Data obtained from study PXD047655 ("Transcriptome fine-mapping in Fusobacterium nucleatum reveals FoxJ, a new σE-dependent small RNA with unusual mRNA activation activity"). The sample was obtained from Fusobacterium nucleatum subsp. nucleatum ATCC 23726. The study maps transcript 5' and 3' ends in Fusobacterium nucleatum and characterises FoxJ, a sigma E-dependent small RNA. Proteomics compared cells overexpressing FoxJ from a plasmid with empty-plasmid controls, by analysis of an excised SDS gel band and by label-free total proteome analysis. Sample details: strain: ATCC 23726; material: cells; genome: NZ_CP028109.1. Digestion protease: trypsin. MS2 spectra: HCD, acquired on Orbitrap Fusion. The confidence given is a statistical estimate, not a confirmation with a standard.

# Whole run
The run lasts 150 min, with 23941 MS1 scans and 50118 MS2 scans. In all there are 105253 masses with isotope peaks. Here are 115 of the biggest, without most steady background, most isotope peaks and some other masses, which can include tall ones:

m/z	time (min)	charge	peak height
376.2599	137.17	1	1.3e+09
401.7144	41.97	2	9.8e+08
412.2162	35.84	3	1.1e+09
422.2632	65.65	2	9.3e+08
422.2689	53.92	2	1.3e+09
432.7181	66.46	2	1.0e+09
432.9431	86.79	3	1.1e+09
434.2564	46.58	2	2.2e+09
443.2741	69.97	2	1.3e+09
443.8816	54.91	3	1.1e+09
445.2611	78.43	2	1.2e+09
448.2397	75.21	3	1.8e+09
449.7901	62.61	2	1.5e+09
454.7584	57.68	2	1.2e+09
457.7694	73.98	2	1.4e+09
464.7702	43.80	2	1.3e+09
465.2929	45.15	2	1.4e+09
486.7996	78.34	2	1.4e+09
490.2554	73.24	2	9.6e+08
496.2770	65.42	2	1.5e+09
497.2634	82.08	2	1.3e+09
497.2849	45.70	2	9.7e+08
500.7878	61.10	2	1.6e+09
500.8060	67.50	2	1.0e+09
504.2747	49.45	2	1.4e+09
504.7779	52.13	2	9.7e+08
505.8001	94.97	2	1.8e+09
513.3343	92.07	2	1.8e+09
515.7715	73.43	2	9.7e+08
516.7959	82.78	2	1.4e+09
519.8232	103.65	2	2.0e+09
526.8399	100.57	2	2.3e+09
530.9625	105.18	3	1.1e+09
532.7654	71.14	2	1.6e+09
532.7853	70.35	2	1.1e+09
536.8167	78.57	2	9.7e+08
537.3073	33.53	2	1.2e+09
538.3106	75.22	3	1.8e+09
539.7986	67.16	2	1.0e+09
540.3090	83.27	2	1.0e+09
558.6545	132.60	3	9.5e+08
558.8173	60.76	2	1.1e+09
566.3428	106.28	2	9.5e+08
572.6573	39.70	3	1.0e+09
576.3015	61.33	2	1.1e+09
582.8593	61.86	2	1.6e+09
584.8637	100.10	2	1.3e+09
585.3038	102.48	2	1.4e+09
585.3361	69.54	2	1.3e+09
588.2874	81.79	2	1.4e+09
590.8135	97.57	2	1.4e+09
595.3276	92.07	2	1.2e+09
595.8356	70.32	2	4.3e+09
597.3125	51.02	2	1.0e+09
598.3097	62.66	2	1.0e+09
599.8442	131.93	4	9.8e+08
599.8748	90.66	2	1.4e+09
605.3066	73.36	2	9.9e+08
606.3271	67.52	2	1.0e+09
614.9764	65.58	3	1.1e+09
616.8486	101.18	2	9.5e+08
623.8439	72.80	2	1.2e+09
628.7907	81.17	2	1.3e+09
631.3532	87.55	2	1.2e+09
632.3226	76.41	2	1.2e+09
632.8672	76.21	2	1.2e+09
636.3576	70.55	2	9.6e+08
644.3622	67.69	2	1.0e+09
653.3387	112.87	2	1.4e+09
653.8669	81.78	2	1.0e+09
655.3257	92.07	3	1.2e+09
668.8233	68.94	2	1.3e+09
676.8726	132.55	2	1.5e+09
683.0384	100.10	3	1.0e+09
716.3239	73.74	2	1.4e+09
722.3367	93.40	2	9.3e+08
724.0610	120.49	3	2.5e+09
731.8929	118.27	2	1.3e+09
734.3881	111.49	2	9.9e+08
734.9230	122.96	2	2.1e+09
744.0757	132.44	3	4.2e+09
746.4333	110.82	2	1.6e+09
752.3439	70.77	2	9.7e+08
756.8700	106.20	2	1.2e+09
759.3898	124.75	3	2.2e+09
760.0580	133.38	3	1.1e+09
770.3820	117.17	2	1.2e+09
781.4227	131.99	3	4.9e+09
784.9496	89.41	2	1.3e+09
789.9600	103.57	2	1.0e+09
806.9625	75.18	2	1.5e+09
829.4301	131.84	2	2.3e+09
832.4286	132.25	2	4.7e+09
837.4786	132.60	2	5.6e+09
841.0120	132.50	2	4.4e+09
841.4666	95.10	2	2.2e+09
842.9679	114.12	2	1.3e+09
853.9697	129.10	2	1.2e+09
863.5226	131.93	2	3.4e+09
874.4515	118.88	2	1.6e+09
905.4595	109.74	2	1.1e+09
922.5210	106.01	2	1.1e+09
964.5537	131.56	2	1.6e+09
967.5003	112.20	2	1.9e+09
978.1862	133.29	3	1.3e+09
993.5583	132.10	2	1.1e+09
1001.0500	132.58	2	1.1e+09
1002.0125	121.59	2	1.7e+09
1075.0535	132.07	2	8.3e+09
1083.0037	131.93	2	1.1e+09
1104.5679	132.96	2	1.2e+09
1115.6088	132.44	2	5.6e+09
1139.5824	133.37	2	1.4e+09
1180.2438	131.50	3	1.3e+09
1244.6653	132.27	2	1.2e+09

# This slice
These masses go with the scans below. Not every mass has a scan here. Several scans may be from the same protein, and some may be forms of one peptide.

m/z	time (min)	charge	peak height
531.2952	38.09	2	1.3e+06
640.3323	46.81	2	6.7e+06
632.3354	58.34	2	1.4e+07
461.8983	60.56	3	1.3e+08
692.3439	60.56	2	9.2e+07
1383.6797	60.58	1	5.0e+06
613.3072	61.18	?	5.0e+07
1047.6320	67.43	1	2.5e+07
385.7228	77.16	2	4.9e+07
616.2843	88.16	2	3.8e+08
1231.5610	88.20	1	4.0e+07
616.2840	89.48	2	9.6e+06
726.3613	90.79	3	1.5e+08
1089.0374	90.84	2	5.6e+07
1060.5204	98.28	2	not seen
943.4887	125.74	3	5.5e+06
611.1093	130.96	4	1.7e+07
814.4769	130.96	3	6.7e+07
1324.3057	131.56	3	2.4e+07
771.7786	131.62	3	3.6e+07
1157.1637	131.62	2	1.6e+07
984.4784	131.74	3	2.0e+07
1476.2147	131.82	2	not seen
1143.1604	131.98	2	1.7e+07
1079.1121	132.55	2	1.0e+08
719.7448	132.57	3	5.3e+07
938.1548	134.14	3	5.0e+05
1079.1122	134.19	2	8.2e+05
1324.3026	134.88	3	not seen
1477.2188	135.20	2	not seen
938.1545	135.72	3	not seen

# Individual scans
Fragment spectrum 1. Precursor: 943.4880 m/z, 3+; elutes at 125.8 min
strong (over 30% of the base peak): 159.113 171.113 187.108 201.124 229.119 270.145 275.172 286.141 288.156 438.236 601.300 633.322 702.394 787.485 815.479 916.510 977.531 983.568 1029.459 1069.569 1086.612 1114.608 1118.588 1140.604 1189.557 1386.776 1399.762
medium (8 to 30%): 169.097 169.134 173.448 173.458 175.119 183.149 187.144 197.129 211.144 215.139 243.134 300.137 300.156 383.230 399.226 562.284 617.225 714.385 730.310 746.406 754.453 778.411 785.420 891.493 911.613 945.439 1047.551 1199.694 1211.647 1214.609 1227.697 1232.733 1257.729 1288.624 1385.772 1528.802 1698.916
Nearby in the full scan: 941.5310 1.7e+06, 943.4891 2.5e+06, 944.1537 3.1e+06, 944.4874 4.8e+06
Assignment: RISPFTIPAMIENM[Oxidation]AAGNIAIYYGAK, probability 99%
Protein: 3-oxoacyl-[acyl-carrier-protein] synthase 2 (fabF, D5RC74)
Assigned peaks:
- y2-NH3, 201.124
- y3, 275.172
- int PAM, 300.137
- int TIPA, 383.230
- y4, 438.236
- y5, 601.300
- b6, 702.394
- y6, 714.385
- y7, 785.420
- a7, 787.485
- b7, 815.479
- b9, 983.568
- y10, 1069.569
- a10, 1086.612
- b10, 1114.608
- y11, 1140.604
- a11, 1199.694
- y12, 1211.647
- b11, 1227.697

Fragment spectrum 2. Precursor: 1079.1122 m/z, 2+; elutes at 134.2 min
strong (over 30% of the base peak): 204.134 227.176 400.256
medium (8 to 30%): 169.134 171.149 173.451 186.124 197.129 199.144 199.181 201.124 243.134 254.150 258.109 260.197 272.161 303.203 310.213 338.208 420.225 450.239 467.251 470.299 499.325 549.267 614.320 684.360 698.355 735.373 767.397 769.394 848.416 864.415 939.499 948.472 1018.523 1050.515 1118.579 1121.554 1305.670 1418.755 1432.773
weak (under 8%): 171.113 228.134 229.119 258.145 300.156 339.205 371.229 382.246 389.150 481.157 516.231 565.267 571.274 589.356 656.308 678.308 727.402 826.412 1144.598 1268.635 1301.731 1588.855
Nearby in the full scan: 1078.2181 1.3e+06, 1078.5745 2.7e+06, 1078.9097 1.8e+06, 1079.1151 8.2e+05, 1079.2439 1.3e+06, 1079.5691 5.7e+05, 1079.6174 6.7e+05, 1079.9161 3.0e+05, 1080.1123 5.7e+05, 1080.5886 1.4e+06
Assignment: VVVTGLGLISSLGIGLEESWK, probability 90%
Protein: 3-oxoacyl-[acyl-carrier-protein] synthase 2 (fabF, D5RC74)
Assigned peaks:
- a2, 171.149
- b2, 199.144
- y3, 420.225
- y4, 549.267
- y5, 678.308
- y7, 848.416
- y9, 1018.523
- y12, 1305.670
- y13, 1418.755
- y15, 1588.855

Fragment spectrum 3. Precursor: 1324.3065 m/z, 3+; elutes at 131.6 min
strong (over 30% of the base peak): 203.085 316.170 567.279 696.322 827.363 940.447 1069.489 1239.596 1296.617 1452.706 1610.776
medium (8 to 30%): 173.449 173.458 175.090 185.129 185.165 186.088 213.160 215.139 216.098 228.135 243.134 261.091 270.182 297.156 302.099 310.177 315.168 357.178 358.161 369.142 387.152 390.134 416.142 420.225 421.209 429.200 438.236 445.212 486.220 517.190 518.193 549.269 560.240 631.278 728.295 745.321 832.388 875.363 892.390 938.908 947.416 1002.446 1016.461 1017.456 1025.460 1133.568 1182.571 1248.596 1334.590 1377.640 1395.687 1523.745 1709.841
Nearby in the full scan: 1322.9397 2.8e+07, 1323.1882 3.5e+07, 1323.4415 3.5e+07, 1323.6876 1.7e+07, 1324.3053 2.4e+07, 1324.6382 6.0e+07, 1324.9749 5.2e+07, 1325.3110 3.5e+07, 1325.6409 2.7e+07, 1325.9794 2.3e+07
Assignment: MALEDANFKIDETNADDVGVLVSAGVGGIEIMEEQYK, probability 99%
Protein: 3-oxoacyl-[acyl-carrier-protein] synthase 2 (fabF, D5RC74)
Assigned peaks:
- a2, 175.090
- int AL, 185.129
- int VL-CO, 185.165
- int AN, 186.088
- b2, 203.085
- int VL, 213.160
- int LE-CO, 215.139
- int TN, 216.098
- int AGV, 228.135
- int LE, 243.134
- int ME, 261.091
- int GVL, 270.182
- int ADD, 302.099
- y2, 310.177
- int VSAG, 315.168
- b3, 316.170
- int GGIE, 357.178
- int LED, 358.161
- int EEQ-H2O, 369.142
- int EEQ, 387.152
- int MEE, 390.134
- int NADD, 416.142
- y3-H2O, 420.225
- y3-NH3, 421.209
- int ALED, 429.200
- y3, 438.236
- b4, 445.212
- int MEEQ, 518.193
- y4-H2O, 549.269
- b5, 560.240
- y4, 567.279
- b6, 631.278
- y5, 696.322
- b7-NH3, 728.295
- b7, 745.321
- y6, 827.363
- b15²⁺, 832.388
- b8-NH3, 875.363
- b8, 892.390
- b17-NH3²⁺, 938.908
- y7, 940.447
- b17²⁺, 947.416
- b19-H2O²⁺, 1016.461
- b19²⁺, 1025.460
- y8, 1069.489
- b10, 1133.568
- y9, 1182.571
- y10, 1239.596
- b11, 1248.596
- y11, 1296.617
- b12, 1377.640
- y12, 1395.687
- y13, 1452.706
- y14, 1523.745
- y15, 1610.776
- y16, 1709.841

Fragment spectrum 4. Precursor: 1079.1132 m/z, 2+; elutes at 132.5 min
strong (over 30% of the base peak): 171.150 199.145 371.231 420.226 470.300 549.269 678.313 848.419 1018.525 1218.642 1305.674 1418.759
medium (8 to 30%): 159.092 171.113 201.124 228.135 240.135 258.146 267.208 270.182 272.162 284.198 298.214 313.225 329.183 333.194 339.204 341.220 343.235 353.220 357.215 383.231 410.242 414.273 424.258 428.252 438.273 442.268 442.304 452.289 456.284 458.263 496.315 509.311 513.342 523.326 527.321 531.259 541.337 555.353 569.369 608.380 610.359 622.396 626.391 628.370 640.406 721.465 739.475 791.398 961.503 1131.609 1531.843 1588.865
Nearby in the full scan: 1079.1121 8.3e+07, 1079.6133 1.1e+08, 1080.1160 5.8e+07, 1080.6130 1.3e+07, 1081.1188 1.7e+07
Same precursor as scan 2, but 2 min earlier. Shared peaks include that scan's y3, y4, y5, y7, y9, y12, y13 and y15.
Assignment: VVVTGLGLISSLGIGLEESWK, probability 99%
Protein: 3-oxoacyl-[acyl-carrier-protein] synthase 2 (fabF, D5RC74)
Assigned peaks:
- immonium W, 159.092
- int GL, 171.113
- a2, 171.150
- b2, 199.145
- int VT, 201.124
- int GLG, 228.135
- int VTG-H2O, 240.135
- int VTG, 258.146
- int TGL, 272.162
- int LGL, 284.198
- b3, 298.214
- int TGLG, 329.183
- y2, 333.194
- int GLGL, 341.220
- int VVTG, 357.215
- int VTGL, 371.231
- y3, 420.226
- b5-H2O, 438.273
- b5, 456.284
- y4-H2O, 531.259
- y4, 549.269
- b6, 569.369
- b7-H2O, 608.380
- b7, 626.391
- y5, 678.313
- b8-H2O, 721.465
- b8, 739.475
- y6, 791.398
- y7, 848.419
- y8, 961.503
- y9, 1018.525
- y10, 1131.609
- y11, 1218.642
- y12, 1305.674
- y13, 1418.759
- y14, 1531.843
- y15, 1588.865

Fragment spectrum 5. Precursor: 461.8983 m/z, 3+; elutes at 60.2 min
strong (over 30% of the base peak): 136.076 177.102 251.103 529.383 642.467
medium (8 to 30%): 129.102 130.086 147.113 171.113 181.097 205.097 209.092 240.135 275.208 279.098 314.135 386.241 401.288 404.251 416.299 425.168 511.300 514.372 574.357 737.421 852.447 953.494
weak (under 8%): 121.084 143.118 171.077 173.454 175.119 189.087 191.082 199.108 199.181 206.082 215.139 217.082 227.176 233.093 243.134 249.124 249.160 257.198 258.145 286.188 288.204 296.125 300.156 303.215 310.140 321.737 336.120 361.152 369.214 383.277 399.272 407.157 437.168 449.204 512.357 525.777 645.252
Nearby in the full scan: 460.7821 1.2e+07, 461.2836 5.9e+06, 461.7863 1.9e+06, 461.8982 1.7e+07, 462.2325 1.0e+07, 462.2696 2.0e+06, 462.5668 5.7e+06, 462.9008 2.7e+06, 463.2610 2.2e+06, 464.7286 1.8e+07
Assignment: GFEPTDYGIEKK, probability 99%
Protein: 3-oxoacyl-[acyl-carrier-protein] synthase 2 (fabF, D5RC74)
Assigned peaks:
- y1-H2O, 129.102
- y1-NH3, 130.086
- immonium Y, 136.076
- y1, 147.113
- a2, 177.102
- b2, 205.097
- y2-H2O, 257.198
- y2, 275.208
- int PTD-H2O, 296.125
- int GIE, 300.156
- int PTD, 314.135
- int DYG, 336.120
- y6²⁺, 369.214
- y3-H2O, 386.241
- y3, 404.251
- int TDYG, 437.168
- int DYGI, 449.204
- y9²⁺, 525.777
- y5, 574.357
- y6, 737.421
- y7, 852.447
- y8, 953.494

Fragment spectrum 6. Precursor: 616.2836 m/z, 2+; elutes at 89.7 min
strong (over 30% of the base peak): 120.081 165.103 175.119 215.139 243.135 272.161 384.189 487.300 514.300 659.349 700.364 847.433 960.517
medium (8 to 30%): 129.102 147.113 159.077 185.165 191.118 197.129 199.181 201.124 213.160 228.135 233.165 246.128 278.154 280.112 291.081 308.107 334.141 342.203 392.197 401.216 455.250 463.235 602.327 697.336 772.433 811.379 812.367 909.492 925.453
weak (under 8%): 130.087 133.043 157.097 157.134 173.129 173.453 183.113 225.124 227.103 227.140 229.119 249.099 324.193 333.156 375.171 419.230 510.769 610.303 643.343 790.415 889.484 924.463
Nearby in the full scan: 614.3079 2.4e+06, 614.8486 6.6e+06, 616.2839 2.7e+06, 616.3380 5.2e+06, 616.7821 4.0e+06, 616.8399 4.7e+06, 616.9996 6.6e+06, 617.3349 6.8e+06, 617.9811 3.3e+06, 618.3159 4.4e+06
Assignment: FC[Carbamidomethyl]INSFANMK, probability 99%
Protein: 3-oxoacyl-[acyl-carrier-protein] synthase 2 (fabF, D5RC74)
Assigned peaks:
- immonium F, 120.081
- y1-H2O, 129.102
- y1-NH3, 130.087
- immonium C(cam), 133.043
- y1, 147.113
- y2, 278.154
- a2, 280.112
- b2, 308.107
- y3-NH3, 375.171
- y3, 392.197
- y4, 463.235
- y5, 610.303
- y6, 697.336
- y7, 811.379
- y8, 924.463
Likely co-fragmented peptide: TGIIFGEIPER, 2+, precursor 616.34. Ions: b2 159.077, y1 175.119, b3 272.161, y3 401.216, y4 514.300, y5 643.343, y6 700.364, y7 847.433, y8 960.517

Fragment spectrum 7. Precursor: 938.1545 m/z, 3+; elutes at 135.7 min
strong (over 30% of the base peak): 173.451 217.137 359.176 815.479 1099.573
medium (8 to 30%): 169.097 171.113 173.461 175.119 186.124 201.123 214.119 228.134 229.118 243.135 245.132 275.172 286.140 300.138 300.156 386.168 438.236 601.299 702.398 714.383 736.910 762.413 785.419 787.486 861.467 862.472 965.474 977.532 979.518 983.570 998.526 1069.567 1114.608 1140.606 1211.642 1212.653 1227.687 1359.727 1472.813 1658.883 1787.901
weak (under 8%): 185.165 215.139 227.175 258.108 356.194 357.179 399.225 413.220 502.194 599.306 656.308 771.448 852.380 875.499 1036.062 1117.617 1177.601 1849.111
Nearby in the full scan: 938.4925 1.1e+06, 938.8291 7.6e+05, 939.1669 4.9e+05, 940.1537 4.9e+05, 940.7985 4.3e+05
Relative to scan 1, the neutral mass is about 16.00 Da lighter. Recurring here: scan 1's y3, y4, y5, y6, y7, y10, y11 and y12.
Assignment: RISPFTIPAMIENMAAGNIAIYYGAK, probability 99%
Protein: 3-oxoacyl-[acyl-carrier-protein] synthase 2 (fabF, D5RC74)
Assigned peaks:
- y2-NH3, 201.123
- y3, 275.172
- int PAM, 300.138
- int AGNI, 356.194
- int IEN, 357.179
- int IPAM, 413.220
- y4, 438.236
- y5, 601.299
- int PAMIEN, 656.308
- b6, 702.398
- y6, 714.383
- y7, 785.419
- a7, 787.486
- b7, 815.479
- b9, 983.570
- y10, 1069.567
- b10, 1114.608
- y11, 1140.606
- y12, 1211.642
- b11, 1227.687
Likely co-fragmented peptide: MLNVGDIIGLEGELFITHTEELTLR, 3+, precursor 938.49. Ions: y1 175.119, b2 245.132, b3 359.176, y7 861.467, y8 998.526, y9 1099.573, y10 1212.653, y11 1359.727, y12 1472.813, y14 1658.883

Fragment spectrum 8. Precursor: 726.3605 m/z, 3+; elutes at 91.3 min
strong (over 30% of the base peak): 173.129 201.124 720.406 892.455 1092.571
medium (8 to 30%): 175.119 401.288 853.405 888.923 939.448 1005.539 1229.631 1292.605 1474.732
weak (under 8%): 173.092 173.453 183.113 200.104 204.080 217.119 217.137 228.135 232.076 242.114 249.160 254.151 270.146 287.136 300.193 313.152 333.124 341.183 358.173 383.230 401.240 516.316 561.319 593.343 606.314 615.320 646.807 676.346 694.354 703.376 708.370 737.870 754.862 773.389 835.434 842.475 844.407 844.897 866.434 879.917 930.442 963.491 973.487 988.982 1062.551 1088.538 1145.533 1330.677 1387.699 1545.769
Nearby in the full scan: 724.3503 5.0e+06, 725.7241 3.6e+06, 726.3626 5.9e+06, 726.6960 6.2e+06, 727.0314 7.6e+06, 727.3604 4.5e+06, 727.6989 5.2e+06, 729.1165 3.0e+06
Assignment: SIVTAC[Carbamidomethyl]ASGTHSIGDGFDLIR, probability 99%
Protein: 3-oxoacyl-[acyl-carrier-protein] synthase 2 (fabF, D5RC74)
Assigned peaks:
- int TA, 173.092
- a2, 173.129
- y1, 175.119
- b2-H2O, 183.113
- b2, 201.124
- int AC[Carbamidomethyl]-CO, 204.080
- int AC[Carbamidomethyl], 232.076
- b3, 300.193
- int TAC[Carbamidomethyl], 333.124
- b4-H2O, 383.230
- b4, 401.240
- y3, 401.288
- y4, 516.316
- y11-H2O²⁺, 606.314
- y11²⁺, 615.320
- y13²⁺, 694.354
- y6-NH3, 703.376
- y6, 720.406
- y14²⁺, 737.870
- y15²⁺, 773.389
- y7, 835.434
- y16-H2O²⁺, 844.407
- y16-NH3²⁺, 844.897
- y16²⁺, 853.405
- y17-H2O²⁺, 879.917
- y17²⁺, 888.923
- y8, 892.455
- b10-H2O, 930.442
- y18²⁺, 939.448
- y19²⁺, 988.982
- y9, 1005.539
- y10, 1092.571
- y11, 1229.631
- y12, 1330.677
- y13, 1387.699
- y14, 1474.732
- y15, 1545.769

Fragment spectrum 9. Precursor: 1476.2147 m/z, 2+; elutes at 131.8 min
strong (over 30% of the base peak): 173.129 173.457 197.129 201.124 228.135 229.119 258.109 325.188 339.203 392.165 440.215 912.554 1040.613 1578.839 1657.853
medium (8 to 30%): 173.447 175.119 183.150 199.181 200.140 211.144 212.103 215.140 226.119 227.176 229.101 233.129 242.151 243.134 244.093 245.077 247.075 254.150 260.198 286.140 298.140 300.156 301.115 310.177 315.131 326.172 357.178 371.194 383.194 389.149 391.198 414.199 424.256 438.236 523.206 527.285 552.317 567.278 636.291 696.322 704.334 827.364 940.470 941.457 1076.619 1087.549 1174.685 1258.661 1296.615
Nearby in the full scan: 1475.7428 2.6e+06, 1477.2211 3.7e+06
Against scan 3, the neutral mass is about 1019.48 Da lighter. Shared peaks include scan 3's y2, y3, y4, y5, y6 and y11. Shifted by that mass: that scan's b11 to 229.119 (b2 here).
Assignment: IDETNADDVGVLVSAGVGGIEIMEEQYK, probability 90%
Protein: 3-oxoacyl-[acyl-carrier-protein] synthase 2 (fabF, D5RC74)
Assigned peaks:
- a2, 201.124
- b2, 229.119
- y2, 310.177
- y3, 438.236
- y4, 567.278
- y5, 696.322
- y6, 827.364
- y11, 1296.615

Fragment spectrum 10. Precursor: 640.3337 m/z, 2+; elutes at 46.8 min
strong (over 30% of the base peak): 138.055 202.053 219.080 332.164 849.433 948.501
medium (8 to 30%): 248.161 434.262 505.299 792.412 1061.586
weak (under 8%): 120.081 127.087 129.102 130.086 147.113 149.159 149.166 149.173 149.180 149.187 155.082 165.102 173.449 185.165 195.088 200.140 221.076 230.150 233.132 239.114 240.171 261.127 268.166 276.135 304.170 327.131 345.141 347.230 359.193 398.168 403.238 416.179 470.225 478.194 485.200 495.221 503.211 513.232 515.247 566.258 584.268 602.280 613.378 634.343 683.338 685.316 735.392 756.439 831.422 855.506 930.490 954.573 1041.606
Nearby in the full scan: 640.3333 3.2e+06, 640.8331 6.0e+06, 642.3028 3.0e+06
Assignment: AM[Oxidation]IVGGTEASVTK, probability 99%
Protein: 3-oxoacyl-[acyl-carrier-protein] synthase 2 (fabF, D5RC74)
Assigned peaks:
- y1-H2O, 129.102
- y1-NH3, 130.086
- y1, 147.113
- b2-CH4SO, 155.082
- b2, 219.080
- y2-H2O, 230.150
- int M[Oxidation]I-CO, 233.132
- y2, 248.161
- int M[Oxidation]I, 261.127
- b3-CH4SO, 268.166
- a3, 304.170
- b3, 332.164
- int GGTE, 345.141
- y3, 347.230
- y7-H2O²⁺, 359.193
- y4, 434.262
- y5, 505.299
- y6, 634.343
- y7, 735.392
- y8, 792.412
- y9-H2O, 831.422
- y9, 849.433
- y10-H2O, 930.490
- y10, 948.501
- y11, 1061.586

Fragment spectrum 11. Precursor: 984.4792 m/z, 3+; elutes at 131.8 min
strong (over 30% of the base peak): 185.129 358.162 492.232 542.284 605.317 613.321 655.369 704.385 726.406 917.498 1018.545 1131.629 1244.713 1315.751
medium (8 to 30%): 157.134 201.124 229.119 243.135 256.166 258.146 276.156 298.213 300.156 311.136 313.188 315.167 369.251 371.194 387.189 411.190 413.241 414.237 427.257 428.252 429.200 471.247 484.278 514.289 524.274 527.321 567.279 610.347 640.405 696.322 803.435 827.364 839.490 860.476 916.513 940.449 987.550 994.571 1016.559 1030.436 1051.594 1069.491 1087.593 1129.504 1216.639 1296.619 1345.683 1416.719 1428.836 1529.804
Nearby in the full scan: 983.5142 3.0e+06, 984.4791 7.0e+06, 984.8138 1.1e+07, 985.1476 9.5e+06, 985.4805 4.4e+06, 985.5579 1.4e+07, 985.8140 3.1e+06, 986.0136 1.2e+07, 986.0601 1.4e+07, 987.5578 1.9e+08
The same neutral mass as scan 9, at another charge and at about the same time. Shared peaks include scan 9's b2, y4, y5, y6 and y11.
Assignment: IDETNADDVGVLVSAGVGGIEIMEEQYK, probability 90%
Protein: 3-oxoacyl-[acyl-carrier-protein] synthase 2 (fabF, D5RC74)
Assigned peaks:
- a2, 201.124
- b2, 229.119
- b3, 358.162
- y4, 567.279
- y5, 696.322
- y6, 827.364
- y7, 940.449
- b10, 1030.436
- y8, 1069.491
- b11, 1129.504
- y11, 1296.619

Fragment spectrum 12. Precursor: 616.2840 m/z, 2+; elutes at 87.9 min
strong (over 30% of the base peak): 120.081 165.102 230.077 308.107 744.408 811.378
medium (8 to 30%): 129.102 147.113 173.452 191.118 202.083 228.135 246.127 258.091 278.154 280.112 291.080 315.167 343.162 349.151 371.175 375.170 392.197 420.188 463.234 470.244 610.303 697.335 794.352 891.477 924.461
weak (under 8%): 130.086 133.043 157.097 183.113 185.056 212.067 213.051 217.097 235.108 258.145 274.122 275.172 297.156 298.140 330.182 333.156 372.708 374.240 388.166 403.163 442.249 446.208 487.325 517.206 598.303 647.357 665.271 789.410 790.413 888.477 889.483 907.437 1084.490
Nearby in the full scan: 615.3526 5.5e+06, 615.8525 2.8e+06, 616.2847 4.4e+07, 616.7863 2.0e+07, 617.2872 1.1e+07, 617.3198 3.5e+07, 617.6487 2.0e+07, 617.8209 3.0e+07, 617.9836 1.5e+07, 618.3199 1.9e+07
The same precursor as scan 6, but 2 min earlier. The peaks in common include that scan's y1, y2, y3, y4, y5, y6, y7 and y8.
Assignment: FC[Carbamidomethyl]INSFANMK, probability 99%
Protein: 3-oxoacyl-[acyl-carrier-protein] synthase 2 (fabF, D5RC74)
Assigned peaks:
- immonium F, 120.081
- y1-H2O, 129.102
- y1-NH3, 130.086
- immonium C(cam), 133.043
- y1, 147.113
- y2, 278.154
- a2, 280.112
- int INS-H2O, 297.156
- b2, 308.107
- int INS, 315.167
- int FAN, 333.156
- int NSF, 349.151
- y3-NH3, 375.170
- int C[Carbamidomethyl]IN, 388.166
- y3, 392.197
- int NSFA, 420.188
- y4-NH3, 446.208
- y4, 463.234
- y5, 610.303
- y6, 697.335
- y7-NH3, 794.352
- y7, 811.378
- y8-NH3, 907.437
- y8, 924.461
- y9, 1084.490

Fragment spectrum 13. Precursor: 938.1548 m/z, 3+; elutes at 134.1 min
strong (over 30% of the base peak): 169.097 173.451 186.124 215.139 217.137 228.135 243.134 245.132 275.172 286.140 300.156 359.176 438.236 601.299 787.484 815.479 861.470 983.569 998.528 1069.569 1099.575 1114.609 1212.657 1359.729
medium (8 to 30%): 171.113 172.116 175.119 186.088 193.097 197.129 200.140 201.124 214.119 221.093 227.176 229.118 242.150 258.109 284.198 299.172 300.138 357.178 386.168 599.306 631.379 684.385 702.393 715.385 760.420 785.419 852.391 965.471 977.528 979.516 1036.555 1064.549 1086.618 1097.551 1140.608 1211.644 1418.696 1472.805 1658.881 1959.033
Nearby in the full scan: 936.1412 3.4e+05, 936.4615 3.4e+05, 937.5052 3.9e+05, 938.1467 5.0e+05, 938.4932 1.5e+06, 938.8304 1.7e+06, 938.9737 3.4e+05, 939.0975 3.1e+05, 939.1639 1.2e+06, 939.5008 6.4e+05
Same precursor as scan 7, but 2 min earlier. Recurring here: scan 7's b10, y3, y4, y5, y7, y10, y11 and y12.
Assignment: RISPFTIPAMIENMAAGNIAIYYGAK, probability 90%
Protein: 3-oxoacyl-[acyl-carrier-protein] synthase 2 (fabF, D5RC74)
Assigned peaks:
- y2-H2O, 200.140
- y2-NH3, 201.124
- y3, 275.172
- int NIA, 299.172
- int PAM, 300.138
- int IEN, 357.178
- y4, 438.236
- y5, 601.299
- b6-H2O, 684.385
- b6, 702.393
- y7, 785.419
- a7, 787.484
- b7, 815.479
- b9, 983.569
- y10, 1069.569
- a10, 1086.618
- y21-H2O²⁺, 1097.551
- b10, 1114.609
- y11, 1140.608
- y12, 1211.644
Likely co-fragmented peptide: MLNVGDIIGLEGELFITHTEELTLR, 3+, precursor 938.49. Ions: y1 175.119, b2 245.132, b3 359.176, y5 631.379, y6 760.420, y7 861.470, y8 998.528, y9 1099.575, y10 1212.657, y11 1359.729, y12 1472.805, y14 1658.881

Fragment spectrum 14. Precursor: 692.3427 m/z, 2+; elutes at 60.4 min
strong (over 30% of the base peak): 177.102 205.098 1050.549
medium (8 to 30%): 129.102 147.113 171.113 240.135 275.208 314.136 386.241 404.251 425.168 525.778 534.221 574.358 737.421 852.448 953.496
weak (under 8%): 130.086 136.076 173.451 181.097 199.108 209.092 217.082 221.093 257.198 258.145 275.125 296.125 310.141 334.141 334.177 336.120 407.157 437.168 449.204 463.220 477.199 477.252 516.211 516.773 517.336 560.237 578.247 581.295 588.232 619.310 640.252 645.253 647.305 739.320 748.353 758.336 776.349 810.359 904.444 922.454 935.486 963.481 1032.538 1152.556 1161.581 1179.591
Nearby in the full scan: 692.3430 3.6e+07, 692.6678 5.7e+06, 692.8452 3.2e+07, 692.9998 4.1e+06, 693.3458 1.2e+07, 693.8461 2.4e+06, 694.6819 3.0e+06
Same neutral mass as scan 5, at another charge and at about the same time. Recurring here: that scan's y1, y2, y3, y5, y6, y7, y8 and y9²⁺.
Assignment: GFEPTDYGIEKK, probability 99%
Protein: 3-oxoacyl-[acyl-carrier-protein] synthase 2 (fabF, D5RC74)
Assigned peaks:
- y1-H2O, 129.102
- y1-NH3, 130.086
- immonium Y, 136.076
- y1, 147.113
- int GI, 171.113
- a2, 177.102
- int PT-H2O, 181.097
- int PT, 199.108
- b2, 205.098
- int TD, 217.082
- int YG, 221.093
- int EK-H2O, 240.135
- y2-H2O, 257.198
- int EK, 258.145
- y2, 275.208
- int PTD-H2O, 296.125
- int PTD, 314.136
- b3, 334.141
- int YGI, 334.177
- int DYG, 336.120
- y3-H2O, 386.241
- y3, 404.251
- int TDYG, 437.168
- int DYGI, 449.204
- int YGIE, 463.220
- int PTDY, 477.199
- y8²⁺, 477.252
- y9-H2O²⁺, 516.773
- y4, 517.336
- y9²⁺, 525.778
- int PTDYG, 534.221
- y5, 574.358
- y10-H2O²⁺, 581.295
- int PTDYGI, 647.305
- y6, 737.421
- y7, 852.448
- y8-H2O, 935.486
- y8, 953.496
- y9-H2O, 1032.538
- y9, 1050.549
- y10-H2O, 1161.581
- y10, 1179.591

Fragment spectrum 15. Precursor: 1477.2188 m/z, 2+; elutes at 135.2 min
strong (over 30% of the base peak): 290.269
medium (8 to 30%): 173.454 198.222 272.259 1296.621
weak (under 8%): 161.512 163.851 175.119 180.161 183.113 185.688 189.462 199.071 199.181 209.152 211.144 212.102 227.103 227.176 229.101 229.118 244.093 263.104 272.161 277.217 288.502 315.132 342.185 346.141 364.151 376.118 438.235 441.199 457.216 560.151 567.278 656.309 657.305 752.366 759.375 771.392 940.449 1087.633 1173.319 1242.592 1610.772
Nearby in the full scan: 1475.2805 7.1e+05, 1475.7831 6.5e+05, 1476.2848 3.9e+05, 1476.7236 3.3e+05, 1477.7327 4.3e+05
Assignment: IDETNADDVGVLVSAGVGGIEIMEEQYK picked at isotope +2, probability 90%
Protein: 3-oxoacyl-[acyl-carrier-protein] synthase 2 (fabF, D5RC74)
Assigned peaks:
- b2, 229.118
- y3, 438.235
- b4-H2O, 441.199
- y4, 567.278
- y7, 940.449
- b12, 1242.592
- y11, 1296.621
- y15, 1610.772

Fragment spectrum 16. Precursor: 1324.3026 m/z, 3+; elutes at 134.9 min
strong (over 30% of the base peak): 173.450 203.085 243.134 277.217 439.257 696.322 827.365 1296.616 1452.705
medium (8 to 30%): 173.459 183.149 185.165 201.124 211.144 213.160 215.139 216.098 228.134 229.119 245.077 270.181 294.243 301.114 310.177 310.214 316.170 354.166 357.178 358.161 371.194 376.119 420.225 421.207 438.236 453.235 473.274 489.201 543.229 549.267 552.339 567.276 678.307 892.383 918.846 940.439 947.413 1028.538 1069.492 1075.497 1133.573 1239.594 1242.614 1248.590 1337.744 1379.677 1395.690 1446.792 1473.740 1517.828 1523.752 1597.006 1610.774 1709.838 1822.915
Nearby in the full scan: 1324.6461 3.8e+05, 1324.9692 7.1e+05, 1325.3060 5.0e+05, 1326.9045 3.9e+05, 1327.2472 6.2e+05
Same precursor as scan 3, but 3 min later. Shared peaks include that scan's y8, y10, y11, y12, y13, y14, y15 and y16.
Assignment: MALEDANFKIDETNADDVGVLVSAGVGGIEIMEEQYK, probability 99%
Protein: 3-oxoacyl-[acyl-carrier-protein] synthase 2 (fabF, D5RC74)
Assigned peaks:
- int VL-CO, 185.165
- int ID-CO, 201.124
- b2, 203.085
- int VL, 213.160
- int LE-CO, 215.139
- int TN, 216.098
- int AGV, 228.134
- int ID, 229.119
- int LE, 243.134
- int ED, 245.077
- int GVL, 270.181
- int DAN, 301.114
- y2, 310.177
- b3, 316.170
- int GGIE, 357.178
- int LED, 358.161
- int DVGV, 371.194
- y3-H2O, 420.225
- y3-NH3, 421.207
- y3, 438.236
- y4-H2O, 549.267
- y4, 567.276
- y5-H2O, 678.307
- y5, 696.322
- y6, 827.365
- b8, 892.383
- y7, 940.439
- b17²⁺, 947.413
- y8, 1069.492
- b10, 1133.573
- y10, 1239.594
- b11, 1248.590
- y11, 1296.616
- y12, 1395.690
- y13, 1452.705
- y14, 1523.752
- y15, 1610.774
- y16, 1709.838
- y17, 1822.915

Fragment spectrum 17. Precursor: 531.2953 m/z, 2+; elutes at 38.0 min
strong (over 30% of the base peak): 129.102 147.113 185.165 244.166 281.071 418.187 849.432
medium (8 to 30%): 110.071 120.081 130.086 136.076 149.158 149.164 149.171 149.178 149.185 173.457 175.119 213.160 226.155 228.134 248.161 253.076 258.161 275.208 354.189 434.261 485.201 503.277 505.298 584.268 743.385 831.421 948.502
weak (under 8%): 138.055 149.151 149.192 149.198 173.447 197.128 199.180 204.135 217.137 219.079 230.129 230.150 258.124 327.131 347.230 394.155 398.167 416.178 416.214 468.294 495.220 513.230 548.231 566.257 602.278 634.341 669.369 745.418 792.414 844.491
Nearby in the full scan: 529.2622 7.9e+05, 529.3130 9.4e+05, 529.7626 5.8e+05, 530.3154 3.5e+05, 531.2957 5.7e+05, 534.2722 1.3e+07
Against scan 10, the neutral mass is about 218.08 Da lighter. The peaks in common include scan 10's y2, y3, y4, y5, y6, y8, y9 and y10.
Assignment: IVGGTEASVTK, probability 99%
Protein: 3-oxoacyl-[acyl-carrier-protein] synthase 2 (fabF, D5RC74)
Assigned peaks:
- y1-H2O, 129.102
- y1-NH3, 130.086
- y1, 147.113
- a2, 185.165
- b2, 213.160
- y2-H2O, 230.150
- y2, 248.161
- y3, 347.230
- y9-H2O²⁺, 416.214
- y4, 434.261
- y5, 505.298
- y6, 634.341
- y8, 792.414
- y9-H2O, 831.421
- y9, 849.432
- y10, 948.502

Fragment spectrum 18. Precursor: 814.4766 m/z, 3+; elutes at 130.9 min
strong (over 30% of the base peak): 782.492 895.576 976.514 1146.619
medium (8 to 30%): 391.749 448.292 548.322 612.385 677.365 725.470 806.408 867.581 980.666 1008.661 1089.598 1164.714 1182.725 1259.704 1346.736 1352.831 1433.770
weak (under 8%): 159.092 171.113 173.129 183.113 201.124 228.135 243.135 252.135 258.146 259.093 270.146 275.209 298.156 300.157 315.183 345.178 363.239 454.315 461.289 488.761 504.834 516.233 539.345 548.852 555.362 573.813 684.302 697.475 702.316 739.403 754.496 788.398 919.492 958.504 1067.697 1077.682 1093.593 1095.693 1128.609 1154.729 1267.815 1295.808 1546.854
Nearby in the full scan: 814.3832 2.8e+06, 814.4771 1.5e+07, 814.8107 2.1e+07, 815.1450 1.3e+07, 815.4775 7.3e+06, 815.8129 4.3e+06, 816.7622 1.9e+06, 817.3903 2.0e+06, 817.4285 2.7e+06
Assignment: RVVVTGLGLISSLGIGLEESWKK, probability 99%
Protein: 3-oxoacyl-[acyl-carrier-protein] synthase 2 (fabF, D5RC74)
Assigned peaks:
- immonium W, 159.092
- int GL, 171.113
- int VT-CO, 173.129
- int VT-H2O, 183.113
- int VT, 201.124
- int GLG, 228.135
- int LE, 243.135
- int VTG, 258.146
- int EE, 259.093
- y2, 275.209
- int GLE, 300.157
- int WK, 315.183
- int SSLG, 345.178
- b7²⁺, 363.239
- b8²⁺, 391.749
- b9²⁺, 448.292
- b4, 454.315
- y3, 461.289
- y8²⁺, 488.761
- b10²⁺, 504.834
- b11-H2O²⁺, 539.345
- y4, 548.322
- b5, 555.362
- y10²⁺, 573.813
- b6, 612.385
- y5, 677.365
- a7, 697.475
- b7, 725.470
- a8, 754.496
- b8, 782.492
- y6-H2O, 788.398
- y6, 806.408
- a9, 867.581
- b9, 895.576
- y7, 919.492
- y8-H2O, 958.504
- y8, 976.514
- a10, 980.666
- b10, 1008.661
- a11, 1067.697
- b11-H2O, 1077.682
- y9, 1089.598
- b11, 1095.693
- y10-H2O, 1128.609
- y10, 1146.619
- a12, 1154.729
- b12-H2O, 1164.714
- b12, 1182.725
- y11, 1259.704
- a13, 1267.815
- b13, 1295.808
- y12, 1346.736
- b14, 1352.831
- y13, 1433.770
- y14, 1546.854

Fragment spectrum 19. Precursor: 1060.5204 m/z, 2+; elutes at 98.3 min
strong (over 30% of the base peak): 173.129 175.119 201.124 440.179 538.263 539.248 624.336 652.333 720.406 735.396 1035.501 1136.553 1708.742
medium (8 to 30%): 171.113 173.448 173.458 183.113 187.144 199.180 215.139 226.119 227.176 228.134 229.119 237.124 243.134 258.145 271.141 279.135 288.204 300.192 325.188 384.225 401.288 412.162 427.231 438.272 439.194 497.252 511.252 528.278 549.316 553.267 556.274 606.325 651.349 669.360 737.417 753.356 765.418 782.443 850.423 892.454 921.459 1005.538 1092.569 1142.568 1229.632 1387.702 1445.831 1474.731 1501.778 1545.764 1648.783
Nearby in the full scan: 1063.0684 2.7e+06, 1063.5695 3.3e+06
Compared with scan 8, this peptide measures about 57.03 Da lighter. Recurring here: that scan's y6, y8, y9, y10, y11, y13, y14 and y15.
Assignment: SIVTACASGTHSIGDGFDLIR, probability 99%
Protein: 3-oxoacyl-[acyl-carrier-protein] synthase 2 (fabF, D5RC74)
Assigned peaks:
- a2, 173.129
- y1, 175.119
- b2-H2O, 183.113
- b2, 201.124
- int SIG, 258.145
- y2, 288.204
- b3, 300.192
- y3, 401.288
- y6, 720.406
- y8, 892.454
- y9, 1005.538
- y10, 1092.569
- y11, 1229.632
- y13, 1387.702
- y14, 1474.731
- y15, 1545.764
- y16, 1648.783

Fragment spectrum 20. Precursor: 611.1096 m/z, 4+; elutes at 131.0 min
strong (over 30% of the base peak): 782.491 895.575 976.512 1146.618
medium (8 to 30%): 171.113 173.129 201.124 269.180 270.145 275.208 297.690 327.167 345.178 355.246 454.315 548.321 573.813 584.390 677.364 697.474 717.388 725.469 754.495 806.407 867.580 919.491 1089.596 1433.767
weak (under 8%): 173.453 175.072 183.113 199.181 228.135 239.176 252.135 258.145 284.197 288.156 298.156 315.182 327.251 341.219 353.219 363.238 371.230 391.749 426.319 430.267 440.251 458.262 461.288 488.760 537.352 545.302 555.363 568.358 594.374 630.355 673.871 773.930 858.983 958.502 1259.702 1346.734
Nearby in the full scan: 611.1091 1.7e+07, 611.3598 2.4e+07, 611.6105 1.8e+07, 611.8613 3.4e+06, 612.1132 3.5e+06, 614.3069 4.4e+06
Same neutral mass as scan 18, at another charge and at about the same time. The peaks in common include scan 18's y8, y8²⁺, y9, y10, y10²⁺, y11, y12 and y13.
Assignment: RVVVTGLGLISSLGIGLEESWKK, probability 99%
Protein: 3-oxoacyl-[acyl-carrier-protein] synthase 2 (fabF, D5RC74)
Assigned peaks:
- int GL, 171.113
- int VT-CO, 173.129
- int SS, 175.072
- int VT-H2O, 183.113
- int VT, 201.124
- int GLG, 228.135
- int VTG, 258.145
- b5-H2O²⁺, 269.180
- int ISS-H2O, 270.145
- y2, 275.208
- int LGL, 284.197
- int ISS, 288.156
- b6-H2O²⁺, 297.690
- int WK, 315.182
- a3, 327.251
- int GLGL, 341.219
- int SSLG, 345.178
- b3, 355.246
- b7²⁺, 363.238
- int VTGL, 371.230
- b8²⁺, 391.749
- a4, 426.319
- b4, 454.315
- y3, 461.288
- y8²⁺, 488.760
- b5-H2O, 537.352
- y9²⁺, 545.302
- y4, 548.321
- b5, 555.363
- y10²⁺, 573.813
- b6-H2O, 594.374
- y11²⁺, 630.355
- y12²⁺, 673.871
- y5, 677.364
- a7, 697.474
- y13²⁺, 717.388
- b7, 725.469
- a8, 754.495
- y14²⁺, 773.930
- b8, 782.491
- y6, 806.407
- y16²⁺, 858.983
- a9, 867.580
- b9, 895.575
- y7, 919.491
- y8-H2O, 958.502
- y8, 976.512
- y9, 1089.596
- y10, 1146.618
- y11, 1259.702
- y12, 1346.734
- y13, 1433.767

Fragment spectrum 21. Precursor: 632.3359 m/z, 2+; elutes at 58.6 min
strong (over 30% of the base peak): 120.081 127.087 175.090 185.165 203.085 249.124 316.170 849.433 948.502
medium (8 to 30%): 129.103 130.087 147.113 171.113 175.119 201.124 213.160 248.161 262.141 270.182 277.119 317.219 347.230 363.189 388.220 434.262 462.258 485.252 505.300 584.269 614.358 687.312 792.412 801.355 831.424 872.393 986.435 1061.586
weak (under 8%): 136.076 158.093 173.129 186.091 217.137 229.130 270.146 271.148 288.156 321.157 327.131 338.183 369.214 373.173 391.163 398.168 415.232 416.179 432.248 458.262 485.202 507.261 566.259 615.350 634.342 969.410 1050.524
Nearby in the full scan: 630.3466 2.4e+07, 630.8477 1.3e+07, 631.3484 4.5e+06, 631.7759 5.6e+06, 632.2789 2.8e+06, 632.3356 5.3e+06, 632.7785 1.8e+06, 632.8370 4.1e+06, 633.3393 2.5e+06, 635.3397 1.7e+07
Relative to scan 10, this peptide measures about 16.00 Da lighter. Shared peaks include scan 10's y3, y4, y5, y6, y8, y9, y10 and y11. Shifted by that mass: scan 10's b2 to 203.085, b3 to 316.170.
Assignment: AMIVGGTEASVTK, probability 99%
Protein: 3-oxoacyl-[acyl-carrier-protein] synthase 2 (fabF, D5RC74)
Assigned peaks:
- y1-H2O, 129.103
- y1-NH3, 130.087
- y1, 147.113
- a2, 175.090
- b2, 203.085
- y2, 248.161
- int SVT-H2O, 270.146
- int IVG, 270.182
- int SVT, 288.156
- b3, 316.170
- y3, 347.230
- y4, 434.262
- y5, 505.300
- y6, 634.342
- y8, 792.412
- y9-H2O, 831.424
- y9, 849.433
- y10, 948.502
- y11, 1061.586
Likely co-fragmented peptide: FENANSDFYR, 2+, precursor 631.78. Ions: y1 175.119, b2 277.119, y2 338.183, b3 391.163, y3 485.252, y5 687.312, y6 801.355, y7 872.393, y8 986.435

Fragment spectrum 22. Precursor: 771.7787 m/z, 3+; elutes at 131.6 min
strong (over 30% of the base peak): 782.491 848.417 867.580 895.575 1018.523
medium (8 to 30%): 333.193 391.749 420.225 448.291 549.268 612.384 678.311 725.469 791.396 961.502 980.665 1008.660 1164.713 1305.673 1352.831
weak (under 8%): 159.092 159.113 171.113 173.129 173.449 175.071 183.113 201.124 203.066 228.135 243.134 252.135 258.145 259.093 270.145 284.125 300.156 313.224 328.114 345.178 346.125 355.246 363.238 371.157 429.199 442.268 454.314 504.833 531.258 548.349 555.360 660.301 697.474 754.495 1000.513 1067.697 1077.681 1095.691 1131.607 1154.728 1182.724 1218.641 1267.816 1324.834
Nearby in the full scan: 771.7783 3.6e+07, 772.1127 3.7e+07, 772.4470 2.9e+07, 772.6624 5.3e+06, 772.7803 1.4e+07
Relative to scan 18, this peptide measures about 128.09 Da lighter. Recurring here: scan 18's b8²⁺, b9, b9²⁺, b10, b10²⁺, b11, b12 and b14. Shifted by that mass: that scan's y3 to 333.193 (y2 here), y4 to 420.225 (y3 here), y5 to 549.268 (y4 here), y6 to 678.311 (y5 here), y7 to 791.396 (y6 here).
Assignment: RVVVTGLGLISSLGIGLEESWK, probability 99%
Protein: 3-oxoacyl-[acyl-carrier-protein] synthase 2 (fabF, D5RC74)
Assigned peaks:
- immonium W, 159.092
- int GL, 171.113
- int VT-CO, 173.129
- int SS, 175.071
- int VT-H2O, 183.113
- int VT, 201.124
- int GLG, 228.135
- int LE, 243.134
- int VTG, 258.145
- int EE, 259.093
- int GLE, 300.156
- int EES-H2O, 328.114
- y2, 333.193
- int SSLG, 345.178
- int EES, 346.125
- b3, 355.246
- b7²⁺, 363.238
- b8²⁺, 391.749
- y3, 420.225
- int GLEE, 429.199
- b9²⁺, 448.291
- b4, 454.314
- b10²⁺, 504.833
- y4-H2O, 531.258
- b11²⁺, 548.349
- y4, 549.268
- b5, 555.360
- b6, 612.384
- y5-H2O, 660.301
- y5, 678.311
- a7, 697.474
- b7, 725.469
- a8, 754.495
- b8, 782.491
- y6, 791.396
- y7, 848.417
- a9, 867.580
- b9, 895.575
- y8, 961.502
- a10, 980.665
- y9-H2O, 1000.513
- b10, 1008.660
- y9, 1018.523
- a11, 1067.697
- b11-H2O, 1077.681
- b11, 1095.691
- y10, 1131.607
- a12, 1154.728
- b12-H2O, 1164.713
- b12, 1182.724
- y11, 1218.641
- y12, 1305.673
- a14, 1324.834
- b14, 1352.831

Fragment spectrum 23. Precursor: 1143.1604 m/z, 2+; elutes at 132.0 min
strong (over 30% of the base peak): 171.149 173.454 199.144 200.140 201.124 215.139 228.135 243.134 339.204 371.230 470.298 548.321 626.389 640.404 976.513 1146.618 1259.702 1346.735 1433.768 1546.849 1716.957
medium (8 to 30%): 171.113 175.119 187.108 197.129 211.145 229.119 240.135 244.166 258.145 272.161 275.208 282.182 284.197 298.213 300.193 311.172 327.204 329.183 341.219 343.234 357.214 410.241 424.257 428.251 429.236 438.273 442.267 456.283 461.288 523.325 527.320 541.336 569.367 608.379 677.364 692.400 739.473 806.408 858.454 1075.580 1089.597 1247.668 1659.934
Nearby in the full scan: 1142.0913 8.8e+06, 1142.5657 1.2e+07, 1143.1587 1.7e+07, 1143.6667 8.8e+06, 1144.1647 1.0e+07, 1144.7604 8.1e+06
Relative to scan 4, this peptide measures about 128.09 Da heavier. Recurring here: scan 4's b2, b3, b5, b6, b7 and b8. Moved by the same mass: scan 4's y2 to 461.288 (y3 here), y3 to 548.321 (y4 here), y4 to 677.364 (y5 here), y5 to 806.408 (y6 here), y7 to 976.513 (y8 here).
Assignment: VVVTGLGLISSLGIGLEESWKK, probability 99%
Protein: 3-oxoacyl-[acyl-carrier-protein] synthase 2 (fabF, D5RC74)
Assigned peaks:
- int GL, 171.113
- a2, 171.149
- b2, 199.144
- int VT, 201.124
- int LE-CO, 215.139
- int GLG, 228.135
- int VTG-H2O, 240.135
- int LE, 243.134
- int VTG, 258.145
- int TGL, 272.161
- y2, 275.208
- int VVT-H2O, 282.182
- int LGL, 284.197
- b3, 298.213
- int VVT, 300.193
- int TGLG, 329.183
- int GLGL, 341.219
- int VVTG, 357.214
- int VTGL, 371.230
- b5-H2O, 438.273
- b5, 456.283
- y3, 461.288
- y4, 548.321
- b6, 569.367
- b7-H2O, 608.379
- b7, 626.389
- y5, 677.364
- b8, 739.473
- y6, 806.408
- y8, 976.513
- y9, 1089.597
- y10, 1146.618
- y11, 1259.702
- y12, 1346.735
- y13, 1433.768
- y14, 1546.849
- y15, 1659.934
- y16, 1716.957

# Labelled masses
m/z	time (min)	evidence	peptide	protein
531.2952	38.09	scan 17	IVGGTEASVTK	fabF
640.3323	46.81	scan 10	AM[Oxidation]IVGGTEASVTK	fabF
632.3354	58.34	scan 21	AMIVGGTEASVTK	fabF
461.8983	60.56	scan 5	GFEPTDYGIEKK	fabF
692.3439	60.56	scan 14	GFEPTDYGIEKK	fabF
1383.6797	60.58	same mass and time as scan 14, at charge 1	GFEPTDYGIEKK	fabF
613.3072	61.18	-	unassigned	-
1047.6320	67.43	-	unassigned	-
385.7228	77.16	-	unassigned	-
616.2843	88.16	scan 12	FC[Carbamidomethyl]INSFANMK	fabF
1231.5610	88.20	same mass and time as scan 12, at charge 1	FC[Carbamidomethyl]INSFANMK	fabF
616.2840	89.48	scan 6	FC[Carbamidomethyl]INSFANMK	fabF
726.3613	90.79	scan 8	SIVTAC[Carbamidomethyl]ASGTHSIGDGFDLIR	fabF
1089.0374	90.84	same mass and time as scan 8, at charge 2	SIVTAC[Carbamidomethyl]ASGTHSIGDGFDLIR	fabF
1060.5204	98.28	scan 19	SIVTACASGTHSIGDGFDLIR	fabF
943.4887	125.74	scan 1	RISPFTIPAMIENM[Oxidation]AAGNIAIYYGAK	fabF
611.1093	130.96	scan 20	RVVVTGLGLISSLGIGLEESWKK	fabF
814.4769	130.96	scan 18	RVVVTGLGLISSLGIGLEESWKK	fabF
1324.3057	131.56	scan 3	MALEDANFKIDETNADDVGVLVSAGVGGIEIMEEQYK	fabF
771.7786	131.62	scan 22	RVVVTGLGLISSLGIGLEESWK	fabF
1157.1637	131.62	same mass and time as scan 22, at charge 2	RVVVTGLGLISSLGIGLEESWK	fabF
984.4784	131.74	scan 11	IDETNADDVGVLVSAGVGGIEIMEEQYK	fabF
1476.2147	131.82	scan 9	IDETNADDVGVLVSAGVGGIEIMEEQYK	fabF
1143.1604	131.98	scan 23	VVVTGLGLISSLGIGLEESWKK	fabF
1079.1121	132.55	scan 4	VVVTGLGLISSLGIGLEESWK	fabF
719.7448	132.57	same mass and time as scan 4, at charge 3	VVVTGLGLISSLGIGLEESWK	fabF
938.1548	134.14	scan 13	RISPFTIPAMIENMAAGNIAIYYGAK	fabF
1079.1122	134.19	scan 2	VVVTGLGLISSLGIGLEESWK	fabF
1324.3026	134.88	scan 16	MALEDANFKIDETNADDVGVLVSAGVGGIEIMEEQYK	fabF
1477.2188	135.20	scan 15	IDETNADDVGVLVSAGVGGIEIMEEQYK picked at isotope +2	fabF
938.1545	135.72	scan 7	RISPFTIPAMIENMAAGNIAIYYGAK	fabF

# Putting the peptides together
- Scans 1, 2, 3, 4, 5, 6, 7, 8, 9, 10, 11, 12, 13, 14, 15, 16, 17, 18, 19, 20, 21, 22 and 23: 12 peptides of 3-oxoacyl-[acyl-carrier-protein] synthase 2 (fabF, D5RC74). These scans cover residues 3-25, 54-65, 83-119, 128-153, 158-178 and 184-206 of its 413 residues.